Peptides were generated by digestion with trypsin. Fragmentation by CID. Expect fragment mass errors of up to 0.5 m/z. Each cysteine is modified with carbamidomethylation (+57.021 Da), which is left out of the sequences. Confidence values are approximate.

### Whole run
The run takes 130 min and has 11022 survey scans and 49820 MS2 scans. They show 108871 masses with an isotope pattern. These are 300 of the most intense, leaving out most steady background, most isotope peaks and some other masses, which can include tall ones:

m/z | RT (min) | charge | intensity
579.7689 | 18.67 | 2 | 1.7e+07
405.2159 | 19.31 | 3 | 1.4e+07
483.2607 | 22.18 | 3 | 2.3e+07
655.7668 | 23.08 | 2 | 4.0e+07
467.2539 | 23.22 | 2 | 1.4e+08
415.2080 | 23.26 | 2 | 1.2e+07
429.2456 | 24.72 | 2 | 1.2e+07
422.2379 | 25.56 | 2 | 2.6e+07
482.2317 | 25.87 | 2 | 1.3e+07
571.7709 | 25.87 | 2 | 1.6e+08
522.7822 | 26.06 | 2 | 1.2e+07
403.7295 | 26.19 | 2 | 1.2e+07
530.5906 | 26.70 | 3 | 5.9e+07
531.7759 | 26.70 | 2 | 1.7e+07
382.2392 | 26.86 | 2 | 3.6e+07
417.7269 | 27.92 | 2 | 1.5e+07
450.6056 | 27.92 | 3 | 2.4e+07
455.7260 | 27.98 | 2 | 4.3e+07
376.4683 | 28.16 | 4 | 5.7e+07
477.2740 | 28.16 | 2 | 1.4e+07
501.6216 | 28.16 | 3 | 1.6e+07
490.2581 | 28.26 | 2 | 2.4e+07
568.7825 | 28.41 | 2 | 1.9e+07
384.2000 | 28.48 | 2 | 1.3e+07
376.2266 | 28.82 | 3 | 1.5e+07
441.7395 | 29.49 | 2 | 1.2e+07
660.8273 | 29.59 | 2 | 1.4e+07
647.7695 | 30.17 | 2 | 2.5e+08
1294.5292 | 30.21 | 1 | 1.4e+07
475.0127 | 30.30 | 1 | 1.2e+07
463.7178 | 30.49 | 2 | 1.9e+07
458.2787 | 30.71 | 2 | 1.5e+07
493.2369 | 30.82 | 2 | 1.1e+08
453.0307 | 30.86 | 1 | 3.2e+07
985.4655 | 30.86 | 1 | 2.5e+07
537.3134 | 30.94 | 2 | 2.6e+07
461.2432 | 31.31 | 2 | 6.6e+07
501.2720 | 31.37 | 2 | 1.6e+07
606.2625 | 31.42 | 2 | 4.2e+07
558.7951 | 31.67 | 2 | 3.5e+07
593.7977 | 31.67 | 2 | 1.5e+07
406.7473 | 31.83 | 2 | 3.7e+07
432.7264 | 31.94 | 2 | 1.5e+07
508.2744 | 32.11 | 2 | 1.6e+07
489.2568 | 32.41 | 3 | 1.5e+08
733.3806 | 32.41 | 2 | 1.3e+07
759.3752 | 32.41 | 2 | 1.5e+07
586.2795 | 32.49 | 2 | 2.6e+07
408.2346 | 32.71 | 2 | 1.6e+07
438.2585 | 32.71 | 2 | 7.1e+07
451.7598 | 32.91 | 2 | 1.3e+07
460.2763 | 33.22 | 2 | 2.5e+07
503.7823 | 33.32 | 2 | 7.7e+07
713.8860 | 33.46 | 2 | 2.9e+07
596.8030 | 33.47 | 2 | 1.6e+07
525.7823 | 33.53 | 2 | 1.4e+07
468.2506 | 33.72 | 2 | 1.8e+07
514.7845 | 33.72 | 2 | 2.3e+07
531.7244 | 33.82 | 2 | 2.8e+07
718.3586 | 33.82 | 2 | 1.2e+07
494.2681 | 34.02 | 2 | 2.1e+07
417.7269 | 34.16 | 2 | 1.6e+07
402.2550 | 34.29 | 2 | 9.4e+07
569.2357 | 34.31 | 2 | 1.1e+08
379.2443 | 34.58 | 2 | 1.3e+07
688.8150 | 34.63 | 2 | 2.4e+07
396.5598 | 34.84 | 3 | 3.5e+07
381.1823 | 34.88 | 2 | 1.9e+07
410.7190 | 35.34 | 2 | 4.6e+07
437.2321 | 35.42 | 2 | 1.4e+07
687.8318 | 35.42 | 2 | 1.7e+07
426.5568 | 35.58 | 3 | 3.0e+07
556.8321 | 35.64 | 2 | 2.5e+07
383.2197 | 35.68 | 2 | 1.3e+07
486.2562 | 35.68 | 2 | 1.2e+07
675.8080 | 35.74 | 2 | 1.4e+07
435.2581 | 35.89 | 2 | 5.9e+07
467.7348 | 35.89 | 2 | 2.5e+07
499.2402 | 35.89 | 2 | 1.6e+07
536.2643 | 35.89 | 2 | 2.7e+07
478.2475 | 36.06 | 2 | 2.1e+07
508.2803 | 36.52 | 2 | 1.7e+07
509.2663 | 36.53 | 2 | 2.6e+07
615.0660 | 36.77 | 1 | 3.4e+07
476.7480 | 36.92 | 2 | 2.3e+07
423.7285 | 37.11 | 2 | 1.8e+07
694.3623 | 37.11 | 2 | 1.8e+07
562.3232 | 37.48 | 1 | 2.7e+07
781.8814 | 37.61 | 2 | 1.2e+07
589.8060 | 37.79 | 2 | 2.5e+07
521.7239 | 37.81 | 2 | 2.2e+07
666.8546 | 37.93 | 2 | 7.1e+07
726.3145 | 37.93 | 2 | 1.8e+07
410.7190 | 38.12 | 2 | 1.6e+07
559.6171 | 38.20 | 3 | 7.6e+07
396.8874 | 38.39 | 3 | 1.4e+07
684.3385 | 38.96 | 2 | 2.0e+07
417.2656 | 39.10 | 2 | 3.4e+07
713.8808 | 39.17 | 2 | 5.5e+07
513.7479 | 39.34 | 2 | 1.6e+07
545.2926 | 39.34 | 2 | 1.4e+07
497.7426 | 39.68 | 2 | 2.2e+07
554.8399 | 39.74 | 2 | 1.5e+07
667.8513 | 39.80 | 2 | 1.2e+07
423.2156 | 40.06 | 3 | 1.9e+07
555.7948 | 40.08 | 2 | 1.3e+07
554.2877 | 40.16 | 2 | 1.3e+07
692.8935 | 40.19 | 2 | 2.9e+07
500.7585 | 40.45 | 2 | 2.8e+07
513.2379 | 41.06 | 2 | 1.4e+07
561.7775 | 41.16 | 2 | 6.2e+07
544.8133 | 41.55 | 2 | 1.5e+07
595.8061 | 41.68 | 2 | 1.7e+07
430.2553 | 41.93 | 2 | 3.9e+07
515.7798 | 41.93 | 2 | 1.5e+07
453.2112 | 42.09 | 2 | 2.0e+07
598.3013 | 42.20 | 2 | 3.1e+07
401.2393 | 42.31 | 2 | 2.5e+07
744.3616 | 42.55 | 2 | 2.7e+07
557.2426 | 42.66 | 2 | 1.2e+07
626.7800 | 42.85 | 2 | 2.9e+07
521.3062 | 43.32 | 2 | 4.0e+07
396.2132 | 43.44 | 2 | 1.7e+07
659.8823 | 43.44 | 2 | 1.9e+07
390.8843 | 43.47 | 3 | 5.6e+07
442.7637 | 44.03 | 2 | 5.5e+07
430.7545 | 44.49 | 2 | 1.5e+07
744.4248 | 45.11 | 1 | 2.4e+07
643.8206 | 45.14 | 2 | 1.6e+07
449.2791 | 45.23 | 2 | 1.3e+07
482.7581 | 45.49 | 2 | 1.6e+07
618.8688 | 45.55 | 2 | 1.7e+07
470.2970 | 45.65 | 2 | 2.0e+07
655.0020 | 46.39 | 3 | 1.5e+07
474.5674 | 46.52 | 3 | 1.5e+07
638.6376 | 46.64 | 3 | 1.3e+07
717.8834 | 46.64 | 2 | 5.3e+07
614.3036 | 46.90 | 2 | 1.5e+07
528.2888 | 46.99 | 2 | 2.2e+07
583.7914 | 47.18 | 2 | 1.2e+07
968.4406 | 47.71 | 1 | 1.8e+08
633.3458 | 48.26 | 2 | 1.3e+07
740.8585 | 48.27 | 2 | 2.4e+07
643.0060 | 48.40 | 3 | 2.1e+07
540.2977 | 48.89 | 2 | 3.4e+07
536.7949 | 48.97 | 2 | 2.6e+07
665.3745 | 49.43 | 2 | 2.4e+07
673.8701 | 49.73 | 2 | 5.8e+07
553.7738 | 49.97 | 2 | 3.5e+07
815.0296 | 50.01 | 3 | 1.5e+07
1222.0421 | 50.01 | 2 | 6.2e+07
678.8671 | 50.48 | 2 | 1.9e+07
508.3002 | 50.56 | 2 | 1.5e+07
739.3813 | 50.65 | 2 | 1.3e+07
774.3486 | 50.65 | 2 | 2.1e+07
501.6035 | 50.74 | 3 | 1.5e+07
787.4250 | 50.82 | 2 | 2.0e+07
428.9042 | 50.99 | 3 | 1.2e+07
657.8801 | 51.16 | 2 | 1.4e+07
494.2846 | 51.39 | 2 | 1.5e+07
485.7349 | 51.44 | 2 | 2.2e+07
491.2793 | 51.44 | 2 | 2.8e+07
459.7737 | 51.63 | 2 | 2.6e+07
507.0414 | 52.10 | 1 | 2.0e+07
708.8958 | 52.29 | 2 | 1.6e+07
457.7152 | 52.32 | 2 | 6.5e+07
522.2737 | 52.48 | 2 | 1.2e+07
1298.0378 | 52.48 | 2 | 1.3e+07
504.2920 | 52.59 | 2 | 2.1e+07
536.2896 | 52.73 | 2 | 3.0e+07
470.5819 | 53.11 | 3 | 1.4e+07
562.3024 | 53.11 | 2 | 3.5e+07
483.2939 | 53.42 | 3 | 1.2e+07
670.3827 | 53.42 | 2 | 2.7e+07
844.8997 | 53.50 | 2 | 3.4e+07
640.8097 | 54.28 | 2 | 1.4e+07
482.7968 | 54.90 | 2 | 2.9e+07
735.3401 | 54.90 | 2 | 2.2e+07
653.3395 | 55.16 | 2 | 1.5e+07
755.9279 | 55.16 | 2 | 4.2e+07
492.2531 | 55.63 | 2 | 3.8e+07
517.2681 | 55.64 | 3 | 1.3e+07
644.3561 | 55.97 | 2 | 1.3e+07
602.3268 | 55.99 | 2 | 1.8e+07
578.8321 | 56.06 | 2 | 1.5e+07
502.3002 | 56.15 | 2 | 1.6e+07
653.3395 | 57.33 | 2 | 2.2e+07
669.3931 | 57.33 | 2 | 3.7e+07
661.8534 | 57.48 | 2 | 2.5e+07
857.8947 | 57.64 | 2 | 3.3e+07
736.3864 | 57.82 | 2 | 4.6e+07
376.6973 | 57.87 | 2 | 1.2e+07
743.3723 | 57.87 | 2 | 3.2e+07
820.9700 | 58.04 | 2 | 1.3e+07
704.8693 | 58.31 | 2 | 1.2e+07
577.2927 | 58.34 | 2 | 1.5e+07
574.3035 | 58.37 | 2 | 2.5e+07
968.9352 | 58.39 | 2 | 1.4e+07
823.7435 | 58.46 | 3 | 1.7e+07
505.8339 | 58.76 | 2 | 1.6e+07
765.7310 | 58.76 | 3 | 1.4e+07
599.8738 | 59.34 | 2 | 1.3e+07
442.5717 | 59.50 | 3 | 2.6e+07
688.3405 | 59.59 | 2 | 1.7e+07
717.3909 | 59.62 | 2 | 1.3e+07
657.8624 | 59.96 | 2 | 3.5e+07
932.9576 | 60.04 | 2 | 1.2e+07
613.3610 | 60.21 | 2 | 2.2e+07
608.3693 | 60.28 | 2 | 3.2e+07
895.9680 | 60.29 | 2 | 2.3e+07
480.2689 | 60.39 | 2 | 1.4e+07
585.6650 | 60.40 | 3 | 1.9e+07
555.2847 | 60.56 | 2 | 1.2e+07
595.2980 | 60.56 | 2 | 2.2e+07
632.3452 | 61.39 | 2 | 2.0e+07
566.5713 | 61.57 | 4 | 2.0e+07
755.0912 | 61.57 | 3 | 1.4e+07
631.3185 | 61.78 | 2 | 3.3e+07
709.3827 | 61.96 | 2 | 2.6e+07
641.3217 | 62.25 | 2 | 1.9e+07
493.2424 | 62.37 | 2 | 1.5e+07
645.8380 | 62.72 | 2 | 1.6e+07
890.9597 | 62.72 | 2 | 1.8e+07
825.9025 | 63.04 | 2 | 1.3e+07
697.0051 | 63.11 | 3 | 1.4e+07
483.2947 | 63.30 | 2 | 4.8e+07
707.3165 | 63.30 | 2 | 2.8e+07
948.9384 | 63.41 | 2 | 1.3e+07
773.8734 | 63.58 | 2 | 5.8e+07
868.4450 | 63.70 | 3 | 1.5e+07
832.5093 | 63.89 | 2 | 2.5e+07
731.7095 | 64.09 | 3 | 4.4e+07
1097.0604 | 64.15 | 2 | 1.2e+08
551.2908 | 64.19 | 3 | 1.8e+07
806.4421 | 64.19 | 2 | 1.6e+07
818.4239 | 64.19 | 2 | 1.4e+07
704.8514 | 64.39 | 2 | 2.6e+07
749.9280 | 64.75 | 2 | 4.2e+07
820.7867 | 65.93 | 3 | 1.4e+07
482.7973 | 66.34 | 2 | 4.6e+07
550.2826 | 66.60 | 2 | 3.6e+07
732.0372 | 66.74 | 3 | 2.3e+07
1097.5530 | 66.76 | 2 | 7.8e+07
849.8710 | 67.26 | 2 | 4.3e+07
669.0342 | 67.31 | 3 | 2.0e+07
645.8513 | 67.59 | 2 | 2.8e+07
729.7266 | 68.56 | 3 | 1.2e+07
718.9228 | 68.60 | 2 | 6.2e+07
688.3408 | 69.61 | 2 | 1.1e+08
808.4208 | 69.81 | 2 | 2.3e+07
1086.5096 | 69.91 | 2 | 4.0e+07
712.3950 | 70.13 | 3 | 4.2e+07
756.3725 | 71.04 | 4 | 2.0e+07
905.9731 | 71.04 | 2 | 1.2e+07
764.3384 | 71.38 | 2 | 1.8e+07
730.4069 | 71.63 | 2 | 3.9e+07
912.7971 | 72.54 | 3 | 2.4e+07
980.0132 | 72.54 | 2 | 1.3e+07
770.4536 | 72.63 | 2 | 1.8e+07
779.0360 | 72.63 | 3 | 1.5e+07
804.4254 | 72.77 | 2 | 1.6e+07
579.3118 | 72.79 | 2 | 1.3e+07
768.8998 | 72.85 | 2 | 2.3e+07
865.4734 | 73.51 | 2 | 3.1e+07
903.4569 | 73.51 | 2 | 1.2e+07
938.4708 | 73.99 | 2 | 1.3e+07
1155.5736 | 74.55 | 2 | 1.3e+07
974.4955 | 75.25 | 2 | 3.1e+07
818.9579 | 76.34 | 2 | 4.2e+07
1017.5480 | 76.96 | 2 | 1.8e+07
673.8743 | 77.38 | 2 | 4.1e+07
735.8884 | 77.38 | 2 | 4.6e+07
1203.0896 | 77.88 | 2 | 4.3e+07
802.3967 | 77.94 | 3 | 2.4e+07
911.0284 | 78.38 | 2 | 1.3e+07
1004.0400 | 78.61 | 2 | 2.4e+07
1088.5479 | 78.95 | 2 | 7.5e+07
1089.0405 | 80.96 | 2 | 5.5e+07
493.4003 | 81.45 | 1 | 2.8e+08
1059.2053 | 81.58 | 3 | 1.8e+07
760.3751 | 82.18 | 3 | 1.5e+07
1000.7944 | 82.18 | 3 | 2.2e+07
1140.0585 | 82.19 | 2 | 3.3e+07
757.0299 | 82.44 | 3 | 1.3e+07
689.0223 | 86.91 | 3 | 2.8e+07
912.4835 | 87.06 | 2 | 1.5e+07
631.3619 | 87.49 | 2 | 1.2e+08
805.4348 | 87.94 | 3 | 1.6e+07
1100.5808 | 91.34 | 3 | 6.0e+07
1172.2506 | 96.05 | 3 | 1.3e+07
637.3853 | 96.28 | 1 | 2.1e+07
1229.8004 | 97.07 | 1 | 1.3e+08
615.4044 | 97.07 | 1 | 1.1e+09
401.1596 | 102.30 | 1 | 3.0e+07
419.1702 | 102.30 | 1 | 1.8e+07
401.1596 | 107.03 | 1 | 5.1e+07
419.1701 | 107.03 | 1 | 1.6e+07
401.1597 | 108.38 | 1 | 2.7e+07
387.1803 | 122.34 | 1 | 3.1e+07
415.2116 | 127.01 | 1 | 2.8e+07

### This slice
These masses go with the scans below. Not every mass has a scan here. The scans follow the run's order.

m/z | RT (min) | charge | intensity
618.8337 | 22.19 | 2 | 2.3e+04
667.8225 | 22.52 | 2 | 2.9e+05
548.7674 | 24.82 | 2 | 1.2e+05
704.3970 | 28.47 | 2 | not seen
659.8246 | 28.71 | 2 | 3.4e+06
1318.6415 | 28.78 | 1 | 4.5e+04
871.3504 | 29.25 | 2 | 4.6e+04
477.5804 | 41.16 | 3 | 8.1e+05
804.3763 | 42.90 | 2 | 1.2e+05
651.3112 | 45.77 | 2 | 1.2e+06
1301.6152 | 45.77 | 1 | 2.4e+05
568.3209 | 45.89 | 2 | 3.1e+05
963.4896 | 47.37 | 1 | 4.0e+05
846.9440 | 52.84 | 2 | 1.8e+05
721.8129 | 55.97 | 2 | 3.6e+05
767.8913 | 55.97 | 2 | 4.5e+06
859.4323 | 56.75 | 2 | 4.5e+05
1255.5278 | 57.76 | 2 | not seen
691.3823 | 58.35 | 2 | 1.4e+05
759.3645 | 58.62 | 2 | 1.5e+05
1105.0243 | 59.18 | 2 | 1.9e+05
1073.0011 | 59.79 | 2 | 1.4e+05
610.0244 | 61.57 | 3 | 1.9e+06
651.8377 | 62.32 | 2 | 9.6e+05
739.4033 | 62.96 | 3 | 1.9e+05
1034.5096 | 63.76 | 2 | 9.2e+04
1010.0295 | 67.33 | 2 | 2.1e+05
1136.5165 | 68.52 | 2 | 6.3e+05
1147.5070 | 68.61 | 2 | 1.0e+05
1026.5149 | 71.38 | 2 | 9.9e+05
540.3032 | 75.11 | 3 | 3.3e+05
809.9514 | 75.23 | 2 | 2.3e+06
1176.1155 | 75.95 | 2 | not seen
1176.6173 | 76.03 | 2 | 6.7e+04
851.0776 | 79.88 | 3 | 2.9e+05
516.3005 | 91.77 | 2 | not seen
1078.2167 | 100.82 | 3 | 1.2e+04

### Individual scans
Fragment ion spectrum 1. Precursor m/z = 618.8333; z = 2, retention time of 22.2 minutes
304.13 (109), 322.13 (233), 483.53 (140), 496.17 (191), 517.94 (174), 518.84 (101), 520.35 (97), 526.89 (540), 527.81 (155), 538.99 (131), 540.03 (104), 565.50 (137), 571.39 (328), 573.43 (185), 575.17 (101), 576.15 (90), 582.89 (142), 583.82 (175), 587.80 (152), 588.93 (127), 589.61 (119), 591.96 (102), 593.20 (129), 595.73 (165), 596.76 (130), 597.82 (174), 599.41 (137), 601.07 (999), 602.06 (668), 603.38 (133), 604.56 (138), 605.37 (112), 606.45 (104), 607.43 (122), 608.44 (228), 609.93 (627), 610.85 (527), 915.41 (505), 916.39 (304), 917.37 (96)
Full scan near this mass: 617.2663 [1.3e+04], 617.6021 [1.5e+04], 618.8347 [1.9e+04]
Candidate: no confident match

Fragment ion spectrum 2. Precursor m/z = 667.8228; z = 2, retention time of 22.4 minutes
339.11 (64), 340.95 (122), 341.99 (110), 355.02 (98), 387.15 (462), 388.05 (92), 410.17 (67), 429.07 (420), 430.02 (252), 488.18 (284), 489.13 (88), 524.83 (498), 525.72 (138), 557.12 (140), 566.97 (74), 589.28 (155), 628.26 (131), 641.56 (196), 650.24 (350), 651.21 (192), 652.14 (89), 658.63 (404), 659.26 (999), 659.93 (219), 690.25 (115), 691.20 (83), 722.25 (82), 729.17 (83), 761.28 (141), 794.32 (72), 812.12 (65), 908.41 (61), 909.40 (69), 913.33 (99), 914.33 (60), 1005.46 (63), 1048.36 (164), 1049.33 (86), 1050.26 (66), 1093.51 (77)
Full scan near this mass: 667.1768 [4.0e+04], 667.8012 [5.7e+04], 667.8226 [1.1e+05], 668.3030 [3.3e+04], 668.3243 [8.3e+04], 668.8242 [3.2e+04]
Candidate: QLNAM(ox)ATTTPDR
How sure: 99%
Alternative assignments: none found
Peak labels: b3-NH3 339.11; y3 387.15; y3 M+1 388.05; b4-NH3 410.17; y4 488.18; y4 M+1 489.13; b5-NH3 557.12; y5 589.28; b6-NH3 628.26; precursor-H2O^2 658.63; y6 690.25; b7-NH3 729.17; y7 761.28; y8 908.41; y10 1093.51

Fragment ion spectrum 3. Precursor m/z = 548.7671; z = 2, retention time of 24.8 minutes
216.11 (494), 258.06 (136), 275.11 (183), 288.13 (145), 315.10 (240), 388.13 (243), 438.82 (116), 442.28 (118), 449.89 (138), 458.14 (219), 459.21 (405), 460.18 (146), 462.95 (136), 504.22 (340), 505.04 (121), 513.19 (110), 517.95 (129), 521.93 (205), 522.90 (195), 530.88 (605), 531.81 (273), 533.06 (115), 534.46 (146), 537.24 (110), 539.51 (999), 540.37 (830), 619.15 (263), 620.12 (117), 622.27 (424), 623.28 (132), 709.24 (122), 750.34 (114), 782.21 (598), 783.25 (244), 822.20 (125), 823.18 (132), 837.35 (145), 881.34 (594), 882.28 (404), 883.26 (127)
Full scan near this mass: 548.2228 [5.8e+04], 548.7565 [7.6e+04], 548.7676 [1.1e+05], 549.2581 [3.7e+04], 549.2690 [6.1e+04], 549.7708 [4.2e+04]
Candidate: N(deam)GSSQYAIQK
How sure: 99%
Alternative assignments: none found
Peak labels: y2-NH3 258.06; y2 275.11; y3 388.13; b5-NH3 458.14; y4 459.21; y4 M+1 460.18; y8^2 462.95; precursor-H2O^2 539.51; y5 622.27; y5 M+1 623.28; b7 709.24; y6 750.34; b8 822.20; y7 837.35

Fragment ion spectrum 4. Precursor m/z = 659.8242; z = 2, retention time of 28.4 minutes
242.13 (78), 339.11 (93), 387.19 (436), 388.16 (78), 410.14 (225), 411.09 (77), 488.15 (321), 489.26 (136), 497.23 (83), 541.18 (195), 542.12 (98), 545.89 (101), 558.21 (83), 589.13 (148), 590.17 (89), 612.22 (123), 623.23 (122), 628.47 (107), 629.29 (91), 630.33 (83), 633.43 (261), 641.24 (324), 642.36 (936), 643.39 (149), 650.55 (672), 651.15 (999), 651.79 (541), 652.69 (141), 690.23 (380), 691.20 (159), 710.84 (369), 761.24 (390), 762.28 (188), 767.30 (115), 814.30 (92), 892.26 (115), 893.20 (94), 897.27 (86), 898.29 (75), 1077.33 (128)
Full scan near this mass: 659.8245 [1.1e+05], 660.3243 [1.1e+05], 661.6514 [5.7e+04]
Compared with scan 2, the neutral mass is about 16.00 Da lighter. The peaks in common include scan 2's y3, y4, y5, y6 and y7. Shifted by that mass: scan 2's y8 to 892.26, y10 to 1077.33.
Candidate: QLNAMATTTPDR
How sure: 99%
Alternative assignments: none found
Peak labels: b2 242.13; b3-NH3 339.11; y3 387.19; y3 M+1 388.16; b4-NH3 410.14; b4-NH3 M+1 411.09; y4 488.15; y4 M+1 489.26; b5-NH3 541.18; b5 558.21; y5 589.13; b6-NH3 612.22; precursor-H2O^2 650.55; y6 690.23; y6 M+1 691.20; y7 761.24; y7 M+1 762.28; b8-NH3 814.30; y8 892.26; y10 1077.33

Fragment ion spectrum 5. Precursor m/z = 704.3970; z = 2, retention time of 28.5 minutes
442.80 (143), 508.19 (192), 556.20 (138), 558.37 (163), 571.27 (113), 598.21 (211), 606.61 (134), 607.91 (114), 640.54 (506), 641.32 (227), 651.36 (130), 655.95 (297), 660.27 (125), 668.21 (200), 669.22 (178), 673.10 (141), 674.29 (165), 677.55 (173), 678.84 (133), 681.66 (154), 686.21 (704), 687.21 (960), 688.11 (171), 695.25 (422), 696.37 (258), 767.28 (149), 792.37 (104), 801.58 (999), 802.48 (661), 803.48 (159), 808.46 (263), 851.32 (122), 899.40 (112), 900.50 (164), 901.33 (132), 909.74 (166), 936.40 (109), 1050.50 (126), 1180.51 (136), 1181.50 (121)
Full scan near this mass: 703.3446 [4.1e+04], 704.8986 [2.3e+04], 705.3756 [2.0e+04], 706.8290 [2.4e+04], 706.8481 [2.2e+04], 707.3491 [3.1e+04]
Candidate: KVMIQSTSSSVLK
How sure: 90%
Alternative assignments: none found
Peak labels: y12^2 640.54; b6 687.21; b6 M+1 688.11; precursor-H2O^2 695.25; y8 808.46; y9 936.40; y11 1180.51; y11 M+1 1181.50

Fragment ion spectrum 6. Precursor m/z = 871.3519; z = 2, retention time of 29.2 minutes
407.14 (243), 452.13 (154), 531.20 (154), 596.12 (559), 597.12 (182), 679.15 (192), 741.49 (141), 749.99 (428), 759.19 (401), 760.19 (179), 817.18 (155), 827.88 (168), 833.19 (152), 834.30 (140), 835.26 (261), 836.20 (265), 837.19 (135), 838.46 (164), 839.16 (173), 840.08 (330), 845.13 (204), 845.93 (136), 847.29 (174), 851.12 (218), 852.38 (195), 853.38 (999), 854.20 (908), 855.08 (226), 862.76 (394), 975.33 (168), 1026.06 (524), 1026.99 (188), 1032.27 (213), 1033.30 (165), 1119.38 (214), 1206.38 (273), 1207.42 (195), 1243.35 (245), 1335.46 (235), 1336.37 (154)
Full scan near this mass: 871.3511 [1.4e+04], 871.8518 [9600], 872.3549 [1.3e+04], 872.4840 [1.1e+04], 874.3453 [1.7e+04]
Candidate: NEYESSGSEYGSGYGR
How sure: 99%
Alternative assignments: none found
Peak labels: b3 407.14; y4 452.13; y6 596.12; y6 M+1 597.12; y14^2 749.99; y7 759.19; y7 M+1 760.19; b8-H2O 836.20; y9 975.33; y10 1032.27; y10 M+1 1033.30; y11 1119.38; y12 1206.38; y12 M+1 1207.42; y13 1335.46; y13 M+1 1336.37

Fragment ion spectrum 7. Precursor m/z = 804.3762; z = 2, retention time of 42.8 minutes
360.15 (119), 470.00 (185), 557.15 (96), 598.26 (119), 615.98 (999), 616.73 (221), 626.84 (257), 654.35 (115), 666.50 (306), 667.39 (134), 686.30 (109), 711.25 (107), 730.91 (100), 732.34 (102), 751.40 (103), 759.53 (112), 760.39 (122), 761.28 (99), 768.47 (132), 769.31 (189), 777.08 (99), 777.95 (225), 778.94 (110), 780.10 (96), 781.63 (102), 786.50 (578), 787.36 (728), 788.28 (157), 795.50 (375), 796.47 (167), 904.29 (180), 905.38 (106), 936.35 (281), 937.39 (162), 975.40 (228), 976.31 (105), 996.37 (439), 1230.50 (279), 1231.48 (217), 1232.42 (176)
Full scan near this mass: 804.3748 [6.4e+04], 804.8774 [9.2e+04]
Candidate: EFTPSAADADEVEVK
How sure: 90%
Alternative assignments: none found
Peak labels: b3-H2O 360.15; y12^2 615.98; y13^2 666.50; b7-H2O 686.30; precursor-H2O^2 795.50; y8 904.29; y8 M+1 905.38; y9 975.40; y9 M+1 976.31; y12 1230.50; y12 M+1 1231.48

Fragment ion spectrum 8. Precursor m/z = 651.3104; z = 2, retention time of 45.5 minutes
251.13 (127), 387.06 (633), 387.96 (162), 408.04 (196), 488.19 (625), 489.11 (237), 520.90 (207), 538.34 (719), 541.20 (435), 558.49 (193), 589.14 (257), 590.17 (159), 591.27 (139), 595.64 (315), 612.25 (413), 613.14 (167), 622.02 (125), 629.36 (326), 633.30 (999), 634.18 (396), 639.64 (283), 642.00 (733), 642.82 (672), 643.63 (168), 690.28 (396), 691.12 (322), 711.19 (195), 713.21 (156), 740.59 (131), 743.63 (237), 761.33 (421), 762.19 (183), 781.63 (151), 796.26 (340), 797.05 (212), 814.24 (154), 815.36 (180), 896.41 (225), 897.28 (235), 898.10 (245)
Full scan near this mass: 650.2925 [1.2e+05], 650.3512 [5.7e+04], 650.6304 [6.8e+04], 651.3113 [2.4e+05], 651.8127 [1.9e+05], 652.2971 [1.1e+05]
Compared with scan 4, this peptide measures about 17.03 Da lighter. Recurring here: that scan's y3, y4, y5, y6 and y7. Moved by the same mass: scan 4's b5 to 541.20.
Candidate: (pyro)-QLNAMATTTPDR
How sure: 99%
Alternative assignments: none found
Peak labels: y3 387.06; y3 M+1 387.96; y4 488.19; y4 M+1 489.11; b5 541.20; y5 589.14; y11^2 595.64; b6 612.25; b6 M+1 613.14; precursor-H2O^2 642.00; y6 690.28; b7 713.21; y7 761.33; y7 M+1 762.19; b8 814.24; b9-H2O 897.28

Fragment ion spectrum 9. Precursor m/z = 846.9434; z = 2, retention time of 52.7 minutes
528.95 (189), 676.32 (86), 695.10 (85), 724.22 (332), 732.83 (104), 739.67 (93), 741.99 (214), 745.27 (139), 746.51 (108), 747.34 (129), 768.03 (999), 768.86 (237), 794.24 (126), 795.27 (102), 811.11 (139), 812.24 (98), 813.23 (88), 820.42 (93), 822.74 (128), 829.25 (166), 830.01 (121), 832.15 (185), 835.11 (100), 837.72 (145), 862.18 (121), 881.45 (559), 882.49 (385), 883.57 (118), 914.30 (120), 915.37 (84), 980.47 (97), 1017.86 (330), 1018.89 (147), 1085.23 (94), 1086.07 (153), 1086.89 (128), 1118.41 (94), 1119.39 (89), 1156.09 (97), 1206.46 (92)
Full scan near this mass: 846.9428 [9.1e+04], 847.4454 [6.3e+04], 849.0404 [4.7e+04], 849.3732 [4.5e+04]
Candidate: SAPVNEDVPPLLEAGGK
How sure: 90%
Alternative assignments: none found
Peak labels: y15^2 768.03; y9 881.45; y9 M+1 882.49; y10 980.47

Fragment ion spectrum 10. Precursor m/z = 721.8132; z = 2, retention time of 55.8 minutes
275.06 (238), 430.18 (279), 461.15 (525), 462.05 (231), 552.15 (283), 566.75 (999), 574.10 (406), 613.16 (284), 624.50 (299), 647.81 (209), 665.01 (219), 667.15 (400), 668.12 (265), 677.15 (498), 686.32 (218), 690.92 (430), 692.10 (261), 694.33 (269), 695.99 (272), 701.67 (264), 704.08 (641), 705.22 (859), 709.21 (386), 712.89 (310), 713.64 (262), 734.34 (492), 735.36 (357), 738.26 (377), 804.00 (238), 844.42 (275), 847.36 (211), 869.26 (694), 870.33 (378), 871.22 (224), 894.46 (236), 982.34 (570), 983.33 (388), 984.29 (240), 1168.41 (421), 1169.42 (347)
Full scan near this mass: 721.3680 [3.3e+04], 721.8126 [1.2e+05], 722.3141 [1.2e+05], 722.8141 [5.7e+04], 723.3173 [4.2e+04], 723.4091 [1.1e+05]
Candidate: NCWIMADGFSGGK
How sure: 99%
Alternative assignments: none found
Peak labels: b2 275.06; b3 461.15; y6 552.15; b4 574.10; y12^2 665.01; y7 667.15; a5 677.15; b5 705.22; precursor-H2O^2 712.89; y8 738.26; y9 869.26; y9 M+1 870.33; y10 982.34; y10 M+1 983.33; y11 1168.41; y11 M+1 1169.42

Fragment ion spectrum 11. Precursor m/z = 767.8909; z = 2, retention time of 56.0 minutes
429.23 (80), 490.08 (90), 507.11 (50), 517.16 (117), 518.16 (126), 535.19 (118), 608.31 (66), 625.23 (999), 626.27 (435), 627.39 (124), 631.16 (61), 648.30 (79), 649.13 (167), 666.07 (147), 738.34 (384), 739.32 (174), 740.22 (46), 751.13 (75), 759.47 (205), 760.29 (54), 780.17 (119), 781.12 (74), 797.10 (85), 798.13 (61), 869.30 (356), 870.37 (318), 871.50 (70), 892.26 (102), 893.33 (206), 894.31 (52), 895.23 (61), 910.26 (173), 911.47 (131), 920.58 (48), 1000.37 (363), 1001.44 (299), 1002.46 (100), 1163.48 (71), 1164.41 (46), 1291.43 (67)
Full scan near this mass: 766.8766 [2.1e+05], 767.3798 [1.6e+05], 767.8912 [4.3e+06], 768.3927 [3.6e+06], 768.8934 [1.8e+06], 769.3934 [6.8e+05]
Candidate: LGSNYMMLPVNAPK
How sure: 99%
Alternative assignments: none found
Peak labels: y4 429.23; a5 507.11; b5-H2O 517.16; b5-NH3 518.16; b5 535.19; y6-NH3 608.31; y6 625.23; y6 M+1 626.27; b6-H2O 648.30; b6-NH3 649.13; b6 666.07; y7 738.34; y7 M+1 739.32; b7-NH3 780.17; b7-NH3 M+1 781.12; b7 797.10; y8 869.30; b8-H2O 892.26; b8-NH3 893.33; b8-NH3 M+1 894.31; b8 910.26; y9 1000.37; y10 1163.48; y10 M+1 1164.41; b12 1291.43

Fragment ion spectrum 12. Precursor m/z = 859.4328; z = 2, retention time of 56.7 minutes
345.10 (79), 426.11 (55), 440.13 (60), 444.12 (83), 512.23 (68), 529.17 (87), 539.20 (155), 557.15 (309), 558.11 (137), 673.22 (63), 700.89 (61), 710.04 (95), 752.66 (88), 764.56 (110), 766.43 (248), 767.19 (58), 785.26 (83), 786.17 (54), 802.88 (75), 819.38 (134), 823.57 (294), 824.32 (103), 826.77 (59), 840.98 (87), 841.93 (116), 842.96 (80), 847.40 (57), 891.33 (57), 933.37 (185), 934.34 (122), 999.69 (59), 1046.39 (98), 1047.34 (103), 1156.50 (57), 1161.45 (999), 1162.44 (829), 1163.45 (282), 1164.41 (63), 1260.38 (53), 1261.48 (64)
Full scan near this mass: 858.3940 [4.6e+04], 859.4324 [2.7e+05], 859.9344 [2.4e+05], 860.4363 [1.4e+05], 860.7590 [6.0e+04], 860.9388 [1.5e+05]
Candidate: ITGADVPMPYAANLER
How sure: 90%
Alternative assignments: none found
Peak labels: b5-H2O 440.13; a6 529.17; b6-H2O 539.20; b6 557.15; b6 M+1 558.11; y6 673.22; y14^2 752.66; b8 785.26; b8 M+1 786.17; y15^2 802.88; y7-NH3 819.38; y8 933.37; y8 M+1 934.34; y9-H2O 1046.39; y9-NH3 1047.34; y10 1161.45; y10 M+1 1162.44; y11 1260.38

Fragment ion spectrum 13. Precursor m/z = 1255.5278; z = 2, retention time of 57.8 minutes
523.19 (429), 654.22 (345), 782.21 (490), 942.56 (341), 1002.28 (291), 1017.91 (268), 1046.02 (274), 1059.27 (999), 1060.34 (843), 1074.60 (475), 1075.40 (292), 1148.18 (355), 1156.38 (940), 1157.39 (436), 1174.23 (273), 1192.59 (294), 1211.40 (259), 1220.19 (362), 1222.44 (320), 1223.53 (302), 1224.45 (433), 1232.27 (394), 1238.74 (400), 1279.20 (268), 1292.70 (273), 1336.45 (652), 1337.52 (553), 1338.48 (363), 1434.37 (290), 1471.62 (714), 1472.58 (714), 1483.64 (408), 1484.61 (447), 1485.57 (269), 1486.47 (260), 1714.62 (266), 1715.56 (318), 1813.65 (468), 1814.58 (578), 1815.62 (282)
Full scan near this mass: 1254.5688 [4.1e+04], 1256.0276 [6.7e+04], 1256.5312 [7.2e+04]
Candidate: AGAYGGGYGGSEFGGYGGYGAMGGAYR
How sure: 99%
Alternative assignments: none found
Peak labels: y5 523.19; y6 654.22; y8 782.21; y10 1002.28; y21^2 1017.91; y22^2 1046.02; y11 1059.27; y11 M+1 1060.34; y23^2 1074.60; b13-H2O or y24^2 1156.38; b13 1174.23; y26-H2O^2 or y26-NH3^2 1211.40; y26^2 1220.19; y12 1222.44; y12 M+1 1223.53; y14 1336.45; y14 M+1 1337.52; y15 1483.64; y15 M+1 1484.61; y19 1813.65; y19 M+1 1814.58

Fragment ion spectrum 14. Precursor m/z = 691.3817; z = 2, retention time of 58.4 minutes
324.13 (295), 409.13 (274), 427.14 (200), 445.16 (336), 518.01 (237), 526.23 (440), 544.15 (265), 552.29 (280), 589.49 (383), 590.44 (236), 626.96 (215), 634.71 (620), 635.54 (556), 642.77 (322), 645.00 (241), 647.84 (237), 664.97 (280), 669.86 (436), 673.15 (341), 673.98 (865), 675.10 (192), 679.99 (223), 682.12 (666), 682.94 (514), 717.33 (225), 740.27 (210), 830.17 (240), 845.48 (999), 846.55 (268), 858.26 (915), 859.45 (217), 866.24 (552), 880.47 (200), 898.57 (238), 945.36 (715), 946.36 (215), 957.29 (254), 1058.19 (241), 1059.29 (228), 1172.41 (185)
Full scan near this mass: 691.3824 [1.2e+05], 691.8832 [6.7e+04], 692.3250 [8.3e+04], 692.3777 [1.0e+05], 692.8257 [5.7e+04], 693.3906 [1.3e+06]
Candidate: LPLIDLENETPK
How sure: 90%
Alternative assignments: none found
Peak labels: b3 324.13; a4 409.13; b5 552.29; y11^2 634.71; precursor-H2O^2 682.12; y6 717.33; y7 830.17; y8 945.36; y8 M+1 946.36; y9 1058.19

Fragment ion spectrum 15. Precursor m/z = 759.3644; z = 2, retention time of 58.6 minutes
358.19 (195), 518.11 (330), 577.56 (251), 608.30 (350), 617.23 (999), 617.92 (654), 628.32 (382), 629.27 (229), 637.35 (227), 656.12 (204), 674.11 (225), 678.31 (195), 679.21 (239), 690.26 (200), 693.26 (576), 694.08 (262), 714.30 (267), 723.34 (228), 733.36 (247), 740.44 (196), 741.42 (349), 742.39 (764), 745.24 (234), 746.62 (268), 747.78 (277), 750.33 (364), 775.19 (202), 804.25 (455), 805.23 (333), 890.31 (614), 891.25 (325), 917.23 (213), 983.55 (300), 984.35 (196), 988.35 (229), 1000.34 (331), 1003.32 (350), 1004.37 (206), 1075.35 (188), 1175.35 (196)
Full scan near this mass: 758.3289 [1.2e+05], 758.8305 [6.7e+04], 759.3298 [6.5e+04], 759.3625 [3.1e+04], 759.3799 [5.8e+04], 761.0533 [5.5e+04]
Candidate: MLQAALDWACGPGK
How sure: 99%
Alternative assignments: none found
Peak labels: y4 358.19; y5 518.11; b6 628.32; y12^2 637.35; precursor-H2O^2 750.33; y7 775.19; y8 890.31; y8 M+1 891.25; b9 1000.34; y9 1003.32; y9 M+1 1004.37

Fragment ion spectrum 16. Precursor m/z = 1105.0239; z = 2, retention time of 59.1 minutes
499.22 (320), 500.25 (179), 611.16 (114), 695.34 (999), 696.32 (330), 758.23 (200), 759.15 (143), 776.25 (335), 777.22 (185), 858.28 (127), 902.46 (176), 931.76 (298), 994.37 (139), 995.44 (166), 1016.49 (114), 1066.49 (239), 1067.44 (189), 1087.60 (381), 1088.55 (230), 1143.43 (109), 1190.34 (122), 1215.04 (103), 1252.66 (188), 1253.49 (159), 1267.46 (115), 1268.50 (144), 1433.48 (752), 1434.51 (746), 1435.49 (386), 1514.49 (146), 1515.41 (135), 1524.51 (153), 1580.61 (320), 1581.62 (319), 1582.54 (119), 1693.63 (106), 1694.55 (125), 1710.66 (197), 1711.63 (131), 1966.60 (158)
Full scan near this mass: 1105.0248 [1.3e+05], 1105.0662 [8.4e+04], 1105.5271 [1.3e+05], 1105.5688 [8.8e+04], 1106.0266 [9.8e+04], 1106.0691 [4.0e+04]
Candidate: TSQQALFPDNIYGVDSGGDPK
How sure: 90%
Alternative assignments: none found
Peak labels: b5-NH3 499.22; b6-H2O or y12^2 611.16; b7-H2O 758.23; b7 776.25; b7 M+1 777.22; y10 994.37; y14 1433.48; y14 M+1 1434.51; y15 1580.61; y15 M+1 1581.62; y16 1693.63; y16 M+1 1694.55

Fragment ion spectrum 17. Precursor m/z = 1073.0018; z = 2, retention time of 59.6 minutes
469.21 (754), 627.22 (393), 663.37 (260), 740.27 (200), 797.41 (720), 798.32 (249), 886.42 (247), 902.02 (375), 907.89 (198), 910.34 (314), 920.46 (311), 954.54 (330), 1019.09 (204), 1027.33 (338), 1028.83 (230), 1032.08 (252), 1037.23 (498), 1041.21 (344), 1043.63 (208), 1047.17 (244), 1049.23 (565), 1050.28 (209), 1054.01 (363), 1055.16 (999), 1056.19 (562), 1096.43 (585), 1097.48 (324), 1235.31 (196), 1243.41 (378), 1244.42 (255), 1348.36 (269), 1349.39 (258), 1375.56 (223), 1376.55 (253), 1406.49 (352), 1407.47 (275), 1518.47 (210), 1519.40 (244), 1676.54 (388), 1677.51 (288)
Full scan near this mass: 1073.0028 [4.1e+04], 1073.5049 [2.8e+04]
Candidate: NYM(ox)DAQYFGEIGIGTPPQK
How sure: 90%
Alternative assignments: none found
Peak labels: y4 469.21; y6 627.22; y7 740.27; y8 797.41; y8 M+1 798.32; b7 902.02; y9 910.34; b8-NH3 1032.08; b8 1049.23; b8 M+1 1050.28; y11 1096.43; y11 M+1 1097.48; b10 1235.31; y12 1243.41; y12 M+1 1244.42; b11 1348.36; b11 M+1 1349.39; y13 1406.49; y13 M+1 1407.47; b13 1518.47; b13 M+1 1519.40; b15 1676.54; b15 M+1 1677.51

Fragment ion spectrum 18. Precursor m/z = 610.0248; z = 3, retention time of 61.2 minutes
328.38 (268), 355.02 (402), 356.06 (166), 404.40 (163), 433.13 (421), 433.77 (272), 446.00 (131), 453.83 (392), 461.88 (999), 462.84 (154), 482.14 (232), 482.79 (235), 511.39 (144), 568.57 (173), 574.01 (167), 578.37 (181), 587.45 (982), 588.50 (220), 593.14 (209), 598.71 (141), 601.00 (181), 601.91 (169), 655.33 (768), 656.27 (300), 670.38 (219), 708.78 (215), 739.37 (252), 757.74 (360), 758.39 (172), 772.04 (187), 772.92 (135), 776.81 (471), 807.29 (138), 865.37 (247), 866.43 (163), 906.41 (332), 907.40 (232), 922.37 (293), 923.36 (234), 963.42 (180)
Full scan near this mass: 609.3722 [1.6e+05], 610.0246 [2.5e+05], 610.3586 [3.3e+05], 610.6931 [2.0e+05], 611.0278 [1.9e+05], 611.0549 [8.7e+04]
Candidate: FVHVPNLVGPIPQAIAR
How sure: 90%
Alternative assignments: none found
Peak labels: b7^2 404.40; y8^2 433.13; b8^2 453.83; y9^2 461.88; b9^2 482.14; y10^2 511.39; b11-H2O^2 578.37; b11^2 587.45; y6 655.33; y6 M+1 656.27; b7 807.29; y8 865.37; y8 M+1 866.43; b8 906.41; b8 M+1 907.40; y9 922.37; b9 963.42

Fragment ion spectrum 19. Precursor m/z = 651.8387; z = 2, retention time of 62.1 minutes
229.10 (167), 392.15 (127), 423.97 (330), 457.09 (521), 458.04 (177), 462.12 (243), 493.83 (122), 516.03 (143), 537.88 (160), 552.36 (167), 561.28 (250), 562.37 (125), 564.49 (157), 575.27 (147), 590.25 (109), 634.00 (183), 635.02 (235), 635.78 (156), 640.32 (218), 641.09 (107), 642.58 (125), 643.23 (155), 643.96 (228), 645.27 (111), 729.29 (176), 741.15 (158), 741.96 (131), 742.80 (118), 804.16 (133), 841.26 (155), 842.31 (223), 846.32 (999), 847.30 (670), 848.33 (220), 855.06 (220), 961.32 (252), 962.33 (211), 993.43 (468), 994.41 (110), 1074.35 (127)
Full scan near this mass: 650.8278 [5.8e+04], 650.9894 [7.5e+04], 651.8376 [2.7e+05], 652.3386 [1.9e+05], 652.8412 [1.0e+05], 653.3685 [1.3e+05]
Candidate: LDIDPSSITWR
How sure: 99%
Alternative assignments: none found
Peak labels: b2 229.10; y7^2 423.97; b4 457.09; b4 M+1 458.04; y3 462.12; y9^2 537.88; y4 575.27; precursor-H2O^2 642.58; y5-NH3 645.27; b8 841.26; y7 846.32; y7 M+1 847.30; y8 961.32; y9 1074.35

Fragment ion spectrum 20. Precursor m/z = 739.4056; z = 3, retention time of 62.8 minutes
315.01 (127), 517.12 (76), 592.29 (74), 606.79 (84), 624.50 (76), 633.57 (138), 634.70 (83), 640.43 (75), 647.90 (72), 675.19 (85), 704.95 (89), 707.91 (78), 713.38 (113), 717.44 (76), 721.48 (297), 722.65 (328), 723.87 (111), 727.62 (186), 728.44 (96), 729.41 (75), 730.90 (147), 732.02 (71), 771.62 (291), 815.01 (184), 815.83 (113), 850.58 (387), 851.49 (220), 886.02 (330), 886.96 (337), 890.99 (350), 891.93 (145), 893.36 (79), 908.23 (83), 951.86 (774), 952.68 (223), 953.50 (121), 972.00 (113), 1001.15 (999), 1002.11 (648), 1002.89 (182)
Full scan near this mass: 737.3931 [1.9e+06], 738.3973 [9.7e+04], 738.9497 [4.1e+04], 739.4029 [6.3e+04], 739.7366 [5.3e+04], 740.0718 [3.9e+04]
Candidate: SQVMAASGAVSLIQIQEDLKK
How sure: 90%
Alternative assignments: none found
Peak labels: b3 315.01; b5 517.12; b7 675.19; y12^2 707.91; y14^2 771.62; y15^2 815.01; y16^2 850.58; y17^2 886.02; y18^2 951.86; b19^2 972.00; y19^2 1001.15

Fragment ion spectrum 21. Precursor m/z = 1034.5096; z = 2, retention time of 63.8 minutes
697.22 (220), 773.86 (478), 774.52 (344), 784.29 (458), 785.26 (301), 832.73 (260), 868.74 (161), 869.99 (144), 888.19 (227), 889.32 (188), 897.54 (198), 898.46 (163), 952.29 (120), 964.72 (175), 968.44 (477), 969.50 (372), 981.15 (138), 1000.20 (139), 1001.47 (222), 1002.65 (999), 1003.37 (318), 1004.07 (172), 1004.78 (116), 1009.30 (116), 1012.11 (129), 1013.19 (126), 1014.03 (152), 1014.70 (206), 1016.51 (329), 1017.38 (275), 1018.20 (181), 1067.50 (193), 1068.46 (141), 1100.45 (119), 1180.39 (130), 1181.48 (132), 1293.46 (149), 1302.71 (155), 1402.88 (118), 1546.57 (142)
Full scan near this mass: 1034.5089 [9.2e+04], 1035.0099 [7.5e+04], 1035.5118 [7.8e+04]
Candidate: (pyro)-QM(ox)GLTDQDIVALSGGHTLGR
How sure: 90%
Alternative assignments: none found
Peak labels: y7 697.22; y8 784.29; y8 M+1 785.26; b8 888.19; y9 897.54; y10 968.44; y10 M+1 969.50; b9 1001.47; y11 1067.50; y11 M+1 1068.46; b10 1100.45; y12 1180.39

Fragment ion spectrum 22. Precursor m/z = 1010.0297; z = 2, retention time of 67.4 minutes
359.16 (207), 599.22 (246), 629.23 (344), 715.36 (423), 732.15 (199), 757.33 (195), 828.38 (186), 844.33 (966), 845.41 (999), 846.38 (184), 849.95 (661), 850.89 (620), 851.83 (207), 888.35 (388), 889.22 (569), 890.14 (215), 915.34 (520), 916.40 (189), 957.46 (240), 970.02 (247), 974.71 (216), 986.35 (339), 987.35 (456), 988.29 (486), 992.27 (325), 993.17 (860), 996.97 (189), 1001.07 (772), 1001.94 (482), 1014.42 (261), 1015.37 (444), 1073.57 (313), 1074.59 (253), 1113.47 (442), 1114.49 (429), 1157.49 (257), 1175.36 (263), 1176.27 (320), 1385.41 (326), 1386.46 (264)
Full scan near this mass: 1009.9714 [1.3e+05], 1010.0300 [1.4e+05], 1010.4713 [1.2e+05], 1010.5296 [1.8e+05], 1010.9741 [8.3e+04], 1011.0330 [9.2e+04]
Candidate: ELSEGYNIVGLSQGNLIGR
How sure: 90%
Alternative assignments: none found
Peak labels: y6 629.23; y7 757.33; y8 844.33; y16^2 845.41; b8-H2O 888.35; b8-NH3 or y17^2 889.22; y9 957.46; b9-H2O 987.35; precursor-H2O^2 1001.07; y10 1014.42; y11 1113.47; b11-H2O 1157.49; b11 1175.36

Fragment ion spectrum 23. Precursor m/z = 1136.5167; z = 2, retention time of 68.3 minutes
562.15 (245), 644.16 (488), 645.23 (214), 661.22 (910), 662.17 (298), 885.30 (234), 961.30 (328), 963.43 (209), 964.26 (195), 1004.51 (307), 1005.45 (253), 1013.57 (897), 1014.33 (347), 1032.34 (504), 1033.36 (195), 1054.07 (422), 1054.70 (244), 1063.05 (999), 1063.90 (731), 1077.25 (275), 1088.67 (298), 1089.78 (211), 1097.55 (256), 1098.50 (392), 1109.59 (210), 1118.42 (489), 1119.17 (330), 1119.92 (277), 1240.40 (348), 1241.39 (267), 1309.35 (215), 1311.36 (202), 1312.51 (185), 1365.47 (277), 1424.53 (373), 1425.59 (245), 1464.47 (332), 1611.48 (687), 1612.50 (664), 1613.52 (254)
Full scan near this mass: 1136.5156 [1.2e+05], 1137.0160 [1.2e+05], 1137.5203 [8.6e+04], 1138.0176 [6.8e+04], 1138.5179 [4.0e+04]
Candidate: VNYANVSTNNYALDEVEEVE
How sure: 90%
Alternative assignments: none found
Peak labels: b5 562.15; b6-NH3 644.16; b6-NH3 M+1 645.23; b6 661.22; b6 M+1 662.17; y8 961.30; b9 963.43; y9 1032.34; y9 M+1 1033.36; b10 1077.25; b11 1240.40; b11 M+1 1241.39; y11 1309.35; b12 1311.36; b12 M+1 1312.51; b13 1424.53; b13 M+1 1425.59; y14 1611.48; y14 M+1 1612.50

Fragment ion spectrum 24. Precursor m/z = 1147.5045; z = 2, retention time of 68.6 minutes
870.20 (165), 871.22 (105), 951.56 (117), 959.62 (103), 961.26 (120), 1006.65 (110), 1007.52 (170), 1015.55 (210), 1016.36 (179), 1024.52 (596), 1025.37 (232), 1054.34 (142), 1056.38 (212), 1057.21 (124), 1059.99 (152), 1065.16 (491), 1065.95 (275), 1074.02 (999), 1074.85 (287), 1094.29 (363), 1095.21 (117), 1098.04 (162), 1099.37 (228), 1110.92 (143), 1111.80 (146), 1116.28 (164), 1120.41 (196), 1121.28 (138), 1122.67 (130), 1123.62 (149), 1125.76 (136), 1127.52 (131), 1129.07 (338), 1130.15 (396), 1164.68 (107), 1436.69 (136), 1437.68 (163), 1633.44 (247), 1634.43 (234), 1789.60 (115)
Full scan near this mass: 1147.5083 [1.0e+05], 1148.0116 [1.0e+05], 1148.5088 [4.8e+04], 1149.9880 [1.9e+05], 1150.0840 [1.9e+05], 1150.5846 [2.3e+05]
Candidate: VNYANVSTNNYALDEVEEVE + a sodium ion in place of a proton (+21.982 Da) (site open)
How sure: 40%
Alternative assignments: none found
Peak labels: y7 870.20; y7 M+1 871.22; y9 1054.34; y14 1633.44; y14 M+1 1634.43; b16 1789.60

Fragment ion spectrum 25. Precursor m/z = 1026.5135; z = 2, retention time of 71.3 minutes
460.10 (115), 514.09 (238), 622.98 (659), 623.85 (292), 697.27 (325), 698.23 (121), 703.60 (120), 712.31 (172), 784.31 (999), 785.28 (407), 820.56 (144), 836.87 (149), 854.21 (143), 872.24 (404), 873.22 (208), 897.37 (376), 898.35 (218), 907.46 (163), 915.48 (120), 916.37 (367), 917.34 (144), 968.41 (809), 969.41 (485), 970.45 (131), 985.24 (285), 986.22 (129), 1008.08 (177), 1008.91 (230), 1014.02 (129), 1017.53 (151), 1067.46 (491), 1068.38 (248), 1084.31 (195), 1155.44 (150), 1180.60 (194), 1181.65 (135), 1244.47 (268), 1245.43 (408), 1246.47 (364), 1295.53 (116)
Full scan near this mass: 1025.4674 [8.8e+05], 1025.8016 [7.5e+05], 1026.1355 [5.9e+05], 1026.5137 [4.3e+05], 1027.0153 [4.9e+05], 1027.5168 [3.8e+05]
Against scan 21, the neutral mass is about 15.99 Da lighter. Shared peaks include scan 21's y7, y8, y9, y10, y11 and y12. Shifted by that mass: that scan's b8 to 872.24, b9 to 985.24, b10 to 1084.31.
Candidate: (pyro)-QMGLTDQDIVALSGGHTLGR
How sure: 99%
Alternative assignments: none found
Peak labels: b5 514.09; y7 697.27; y7 M+1 698.23; y14^2 712.31; y8 784.31; y8 M+1 785.28; y16^2 820.56; b8-H2O 854.21; b8 872.24; b8 M+1 873.22; y9 897.37; y9 M+1 898.35; y10 968.41; y10 M+1 969.41; b9 985.24; b9 M+1 986.22; precursor-H2O^2 1017.53; y11 1067.46; y11 M+1 1068.38; b10 1084.31; b11 1155.44; y12 1180.60; y12 M+1 1181.65; y13 1295.53

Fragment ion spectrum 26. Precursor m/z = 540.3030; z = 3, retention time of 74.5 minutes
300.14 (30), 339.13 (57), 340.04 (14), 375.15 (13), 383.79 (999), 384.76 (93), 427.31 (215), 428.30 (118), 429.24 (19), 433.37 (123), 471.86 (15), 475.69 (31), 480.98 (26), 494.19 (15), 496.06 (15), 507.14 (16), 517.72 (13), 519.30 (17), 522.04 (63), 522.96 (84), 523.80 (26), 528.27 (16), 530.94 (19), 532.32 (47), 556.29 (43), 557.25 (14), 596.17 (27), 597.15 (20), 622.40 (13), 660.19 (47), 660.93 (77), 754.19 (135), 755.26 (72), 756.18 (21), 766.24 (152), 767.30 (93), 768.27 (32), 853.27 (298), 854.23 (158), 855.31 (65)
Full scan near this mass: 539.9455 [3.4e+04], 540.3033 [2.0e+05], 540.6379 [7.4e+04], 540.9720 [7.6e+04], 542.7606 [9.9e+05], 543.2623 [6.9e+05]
Candidate: IWPEDLVPLQPVGR
How sure: 90%
Alternative assignments: none found
Peak labels: b2 300.14; y7^2 383.79; b7^2 427.31; y8^2 433.37; b8^2 475.69; b9^2 532.32; y5 556.29; y5 M+1 557.25; b10^2 596.17; y12^2 660.19; b6 754.19; b6 M+1 755.26; y7 766.24; y7 M+1 767.30; b7 853.27; b7 M+1 854.23

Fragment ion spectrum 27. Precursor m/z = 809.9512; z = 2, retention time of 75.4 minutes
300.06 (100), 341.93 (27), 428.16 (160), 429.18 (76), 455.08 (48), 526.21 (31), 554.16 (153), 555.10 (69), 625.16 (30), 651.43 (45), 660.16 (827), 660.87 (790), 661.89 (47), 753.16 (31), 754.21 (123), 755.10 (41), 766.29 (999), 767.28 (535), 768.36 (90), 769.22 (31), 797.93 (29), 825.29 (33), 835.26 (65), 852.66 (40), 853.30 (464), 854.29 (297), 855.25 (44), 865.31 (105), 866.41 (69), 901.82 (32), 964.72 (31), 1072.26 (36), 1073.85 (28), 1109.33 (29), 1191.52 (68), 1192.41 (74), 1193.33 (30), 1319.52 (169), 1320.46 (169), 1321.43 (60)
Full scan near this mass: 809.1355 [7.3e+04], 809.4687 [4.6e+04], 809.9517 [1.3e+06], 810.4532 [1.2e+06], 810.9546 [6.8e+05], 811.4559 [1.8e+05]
The same neutral mass as scan 26, in a different charge state. Shared peaks include scan 26's b2, b6, b7, y7 and y12^2.
Candidate: IWPEDLVPLQPVGR
How sure: 90%
Alternative assignments: none found
Peak labels: b2 300.06; y4 428.16; b4 526.21; y12^2 660.16; b6 754.21; b6 M+1 755.10; y7 766.29; y7 M+1 767.28; a7 825.29; b7-H2O 835.26; b7 853.30; b7 M+1 854.29; y8 865.31; y8 M+1 866.41; b10 1191.52; y12 1319.52; y12 M+1 1320.46

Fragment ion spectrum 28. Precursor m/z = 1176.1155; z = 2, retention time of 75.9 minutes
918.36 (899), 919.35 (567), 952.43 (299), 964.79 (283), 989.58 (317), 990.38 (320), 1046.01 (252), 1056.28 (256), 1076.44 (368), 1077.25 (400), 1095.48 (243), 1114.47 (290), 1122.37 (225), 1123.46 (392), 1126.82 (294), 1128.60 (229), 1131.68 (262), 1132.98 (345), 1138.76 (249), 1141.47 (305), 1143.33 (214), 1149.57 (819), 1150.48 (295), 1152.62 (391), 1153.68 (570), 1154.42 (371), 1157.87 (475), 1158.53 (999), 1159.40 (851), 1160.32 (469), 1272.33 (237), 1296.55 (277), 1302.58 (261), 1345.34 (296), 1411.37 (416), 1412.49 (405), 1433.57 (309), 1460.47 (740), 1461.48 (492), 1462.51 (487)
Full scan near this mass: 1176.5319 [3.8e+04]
Candidate: NTATIQVVIDGYSAPLTAGNFAK
How sure: 40%
Alternative assignments: STANIQVIIDGYSAPLTAGNFAK, 20%
Peak labels, assuming the first: y9 918.36; y9 M+1 919.35; y11 1076.44; b11-NH3 1095.48; y13 1296.55; b14 1433.57

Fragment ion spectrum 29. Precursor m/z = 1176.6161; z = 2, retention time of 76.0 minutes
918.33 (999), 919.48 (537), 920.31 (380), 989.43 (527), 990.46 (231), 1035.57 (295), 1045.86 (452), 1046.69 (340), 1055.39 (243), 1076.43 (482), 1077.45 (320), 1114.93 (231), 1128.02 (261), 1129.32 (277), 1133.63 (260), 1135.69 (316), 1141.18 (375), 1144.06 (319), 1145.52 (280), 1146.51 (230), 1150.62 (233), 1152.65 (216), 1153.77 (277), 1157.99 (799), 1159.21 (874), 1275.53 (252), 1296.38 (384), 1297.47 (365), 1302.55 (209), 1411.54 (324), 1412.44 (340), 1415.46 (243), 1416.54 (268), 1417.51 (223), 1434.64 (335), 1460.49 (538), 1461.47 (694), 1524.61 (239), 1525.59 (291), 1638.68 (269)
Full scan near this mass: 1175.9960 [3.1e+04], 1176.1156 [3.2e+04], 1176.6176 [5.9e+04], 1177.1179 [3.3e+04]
Candidate: STANIQVIIDGYSAPLTAGNFAK selected as M+1
How sure: 85%
Alternative assignments: none found
Peak labels: y9 918.33; y9 M+1 919.48; y10 989.43; y10 M+1 990.46; b10 1055.39; y11 1076.43; y11 M+1 1077.45; b12 1275.53; y13 1296.38; y13 M+1 1297.47; y14 1411.54; y14 M+1 1412.44; b14-NH3 1416.54; b14-NH3 M+1 1417.51; y15 1524.61

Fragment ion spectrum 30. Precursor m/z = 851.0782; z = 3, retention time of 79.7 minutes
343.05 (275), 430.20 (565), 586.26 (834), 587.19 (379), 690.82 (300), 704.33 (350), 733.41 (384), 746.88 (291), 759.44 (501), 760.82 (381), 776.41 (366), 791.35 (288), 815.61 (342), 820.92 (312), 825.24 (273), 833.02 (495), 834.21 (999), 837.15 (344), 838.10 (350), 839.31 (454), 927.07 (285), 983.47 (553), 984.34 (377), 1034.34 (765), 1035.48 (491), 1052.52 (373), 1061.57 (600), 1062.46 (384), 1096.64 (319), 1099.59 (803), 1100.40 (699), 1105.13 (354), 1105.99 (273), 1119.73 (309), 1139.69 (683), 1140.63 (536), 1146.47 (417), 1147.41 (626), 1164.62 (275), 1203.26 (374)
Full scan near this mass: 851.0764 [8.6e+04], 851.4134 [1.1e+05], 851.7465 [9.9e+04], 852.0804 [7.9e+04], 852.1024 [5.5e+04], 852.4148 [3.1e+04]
Candidate: WSFDDVTVHDMALGDYIGVSPVK
How sure: 90%
Alternative assignments: none found
Peak labels: y3 343.05; y4 430.20; y6 586.26; y6 M+1 587.19; b13^2 759.44; b16^2 927.07; b17^2 983.47; y10 1034.34; y10 M+1 1035.48; b19^2 1061.57; b20^2 1105.13; y21^2 1139.69; y11 1147.41; b22^2 1203.26

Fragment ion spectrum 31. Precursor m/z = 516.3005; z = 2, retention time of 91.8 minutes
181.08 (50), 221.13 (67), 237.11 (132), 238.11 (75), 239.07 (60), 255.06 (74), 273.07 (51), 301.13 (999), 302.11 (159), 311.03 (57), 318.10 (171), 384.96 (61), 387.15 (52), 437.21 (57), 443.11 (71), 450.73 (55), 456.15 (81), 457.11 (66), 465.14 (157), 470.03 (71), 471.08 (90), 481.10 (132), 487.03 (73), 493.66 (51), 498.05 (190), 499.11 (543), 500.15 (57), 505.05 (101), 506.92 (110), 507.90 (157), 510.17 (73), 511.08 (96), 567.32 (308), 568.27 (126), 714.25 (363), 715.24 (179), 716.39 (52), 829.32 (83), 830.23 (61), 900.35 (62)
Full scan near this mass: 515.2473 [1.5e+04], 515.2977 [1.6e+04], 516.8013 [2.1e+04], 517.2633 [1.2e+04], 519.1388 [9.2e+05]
Candidate: GFLFGPPIAL
How sure: 50%
Alternative assignments: GFIFGPPIAL, 50%
Peak labels, assuming the first: b3 318.10; a4 437.21; b4 465.14; y5 510.17; y6 567.32; y6 M+1 568.27; y7 714.25; y7 M+1 715.24; b8 829.32; b9 900.35

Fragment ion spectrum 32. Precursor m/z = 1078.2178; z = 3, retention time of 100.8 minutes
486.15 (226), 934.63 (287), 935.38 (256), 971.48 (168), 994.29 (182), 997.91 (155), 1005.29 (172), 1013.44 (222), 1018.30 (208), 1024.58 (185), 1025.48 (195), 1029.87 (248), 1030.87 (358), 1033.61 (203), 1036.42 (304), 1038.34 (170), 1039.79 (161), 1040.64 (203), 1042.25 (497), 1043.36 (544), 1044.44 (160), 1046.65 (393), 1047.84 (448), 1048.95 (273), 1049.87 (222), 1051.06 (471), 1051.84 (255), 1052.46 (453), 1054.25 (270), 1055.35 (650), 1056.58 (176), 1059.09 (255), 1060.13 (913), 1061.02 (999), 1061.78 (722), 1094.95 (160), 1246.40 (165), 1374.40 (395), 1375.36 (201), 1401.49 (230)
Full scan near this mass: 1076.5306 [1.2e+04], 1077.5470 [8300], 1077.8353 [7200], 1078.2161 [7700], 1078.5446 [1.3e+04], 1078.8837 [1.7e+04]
Candidate: DSPLPLYEFLAAGNAAGVTAMLTNNNTPITR
How sure: 60%
Alternative assignments: none found
Peak labels: y4 486.15; y20^2 994.29; y9-NH3 1013.44; y21^2 1029.87; b21-H2O^2 1036.42; b11 1246.40; b27^2 or b13 1374.40

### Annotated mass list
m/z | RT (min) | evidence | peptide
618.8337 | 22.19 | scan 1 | unassigned
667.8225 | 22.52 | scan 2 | QLNAM(ox)ATTTPDR
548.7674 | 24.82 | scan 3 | N(deam)GSSQYAIQK
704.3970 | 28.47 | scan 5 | KVMIQSTSSSVLK
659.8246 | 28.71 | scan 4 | QLNAMATTTPDR
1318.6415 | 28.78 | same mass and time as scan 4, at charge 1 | QLNAMATTTPDR
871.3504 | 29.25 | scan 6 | NEYESSGSEYGSGYGR
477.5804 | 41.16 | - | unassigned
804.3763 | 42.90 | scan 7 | EFTPSAADADEVEVK
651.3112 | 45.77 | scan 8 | (pyro)-QLNAMATTTPDR
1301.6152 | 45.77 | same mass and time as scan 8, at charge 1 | (pyro)-QLNAMATTTPDR
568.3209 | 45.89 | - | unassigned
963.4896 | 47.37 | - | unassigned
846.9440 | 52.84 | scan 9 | SAPVNEDVPPLLEAGGK
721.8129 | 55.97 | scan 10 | NCWIMADGFSGGK
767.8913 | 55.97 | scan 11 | LGSNYMMLPVNAPK
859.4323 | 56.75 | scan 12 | ITGADVPMPYAANLER
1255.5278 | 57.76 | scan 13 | AGAYGGGYGGSEFGGYGGYGAMGGAYR
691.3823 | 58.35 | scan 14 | LPLIDLENETPK
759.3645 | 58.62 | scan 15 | MLQAALDWACGPGK
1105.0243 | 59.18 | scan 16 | TSQQALFPDNIYGVDSGGDPK
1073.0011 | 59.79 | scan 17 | NYM(ox)DAQYFGEIGIGTPPQK
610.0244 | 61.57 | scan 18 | FVHVPNLVGPIPQAIAR
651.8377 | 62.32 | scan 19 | LDIDPSSITWR
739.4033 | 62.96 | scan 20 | SQVMAASGAVSLIQIQEDLKK
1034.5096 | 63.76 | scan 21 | (pyro)-QM(ox)GLTDQDIVALSGGHTLGR
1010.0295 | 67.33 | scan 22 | ELSEGYNIVGLSQGNLIGR
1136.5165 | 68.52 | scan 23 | VNYANVSTNNYALDEVEEVE
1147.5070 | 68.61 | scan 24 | VNYANVSTNNYALDEVEEVE plus a sodium ion in place of a proton (+21.982 Da), site not determined (only a guess)
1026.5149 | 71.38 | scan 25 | (pyro)-QMGLTDQDIVALSGGHTLGR
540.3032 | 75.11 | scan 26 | IWPEDLVPLQPVGR
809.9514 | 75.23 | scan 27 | IWPEDLVPLQPVGR
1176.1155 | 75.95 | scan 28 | NTATIQVVIDGYSAPLTAGNFAK (only a guess)
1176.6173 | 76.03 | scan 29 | STANIQVIIDGYSAPLTAGNFAK selected as M+1
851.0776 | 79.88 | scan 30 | WSFDDVTVHDMALGDYIGVSPVK
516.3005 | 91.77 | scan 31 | GFLFGPPIAL (I or L uncertain)
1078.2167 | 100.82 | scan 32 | DSPLPLYEFLAAGNAAGVTAMLTNNNTPITR (uncertain)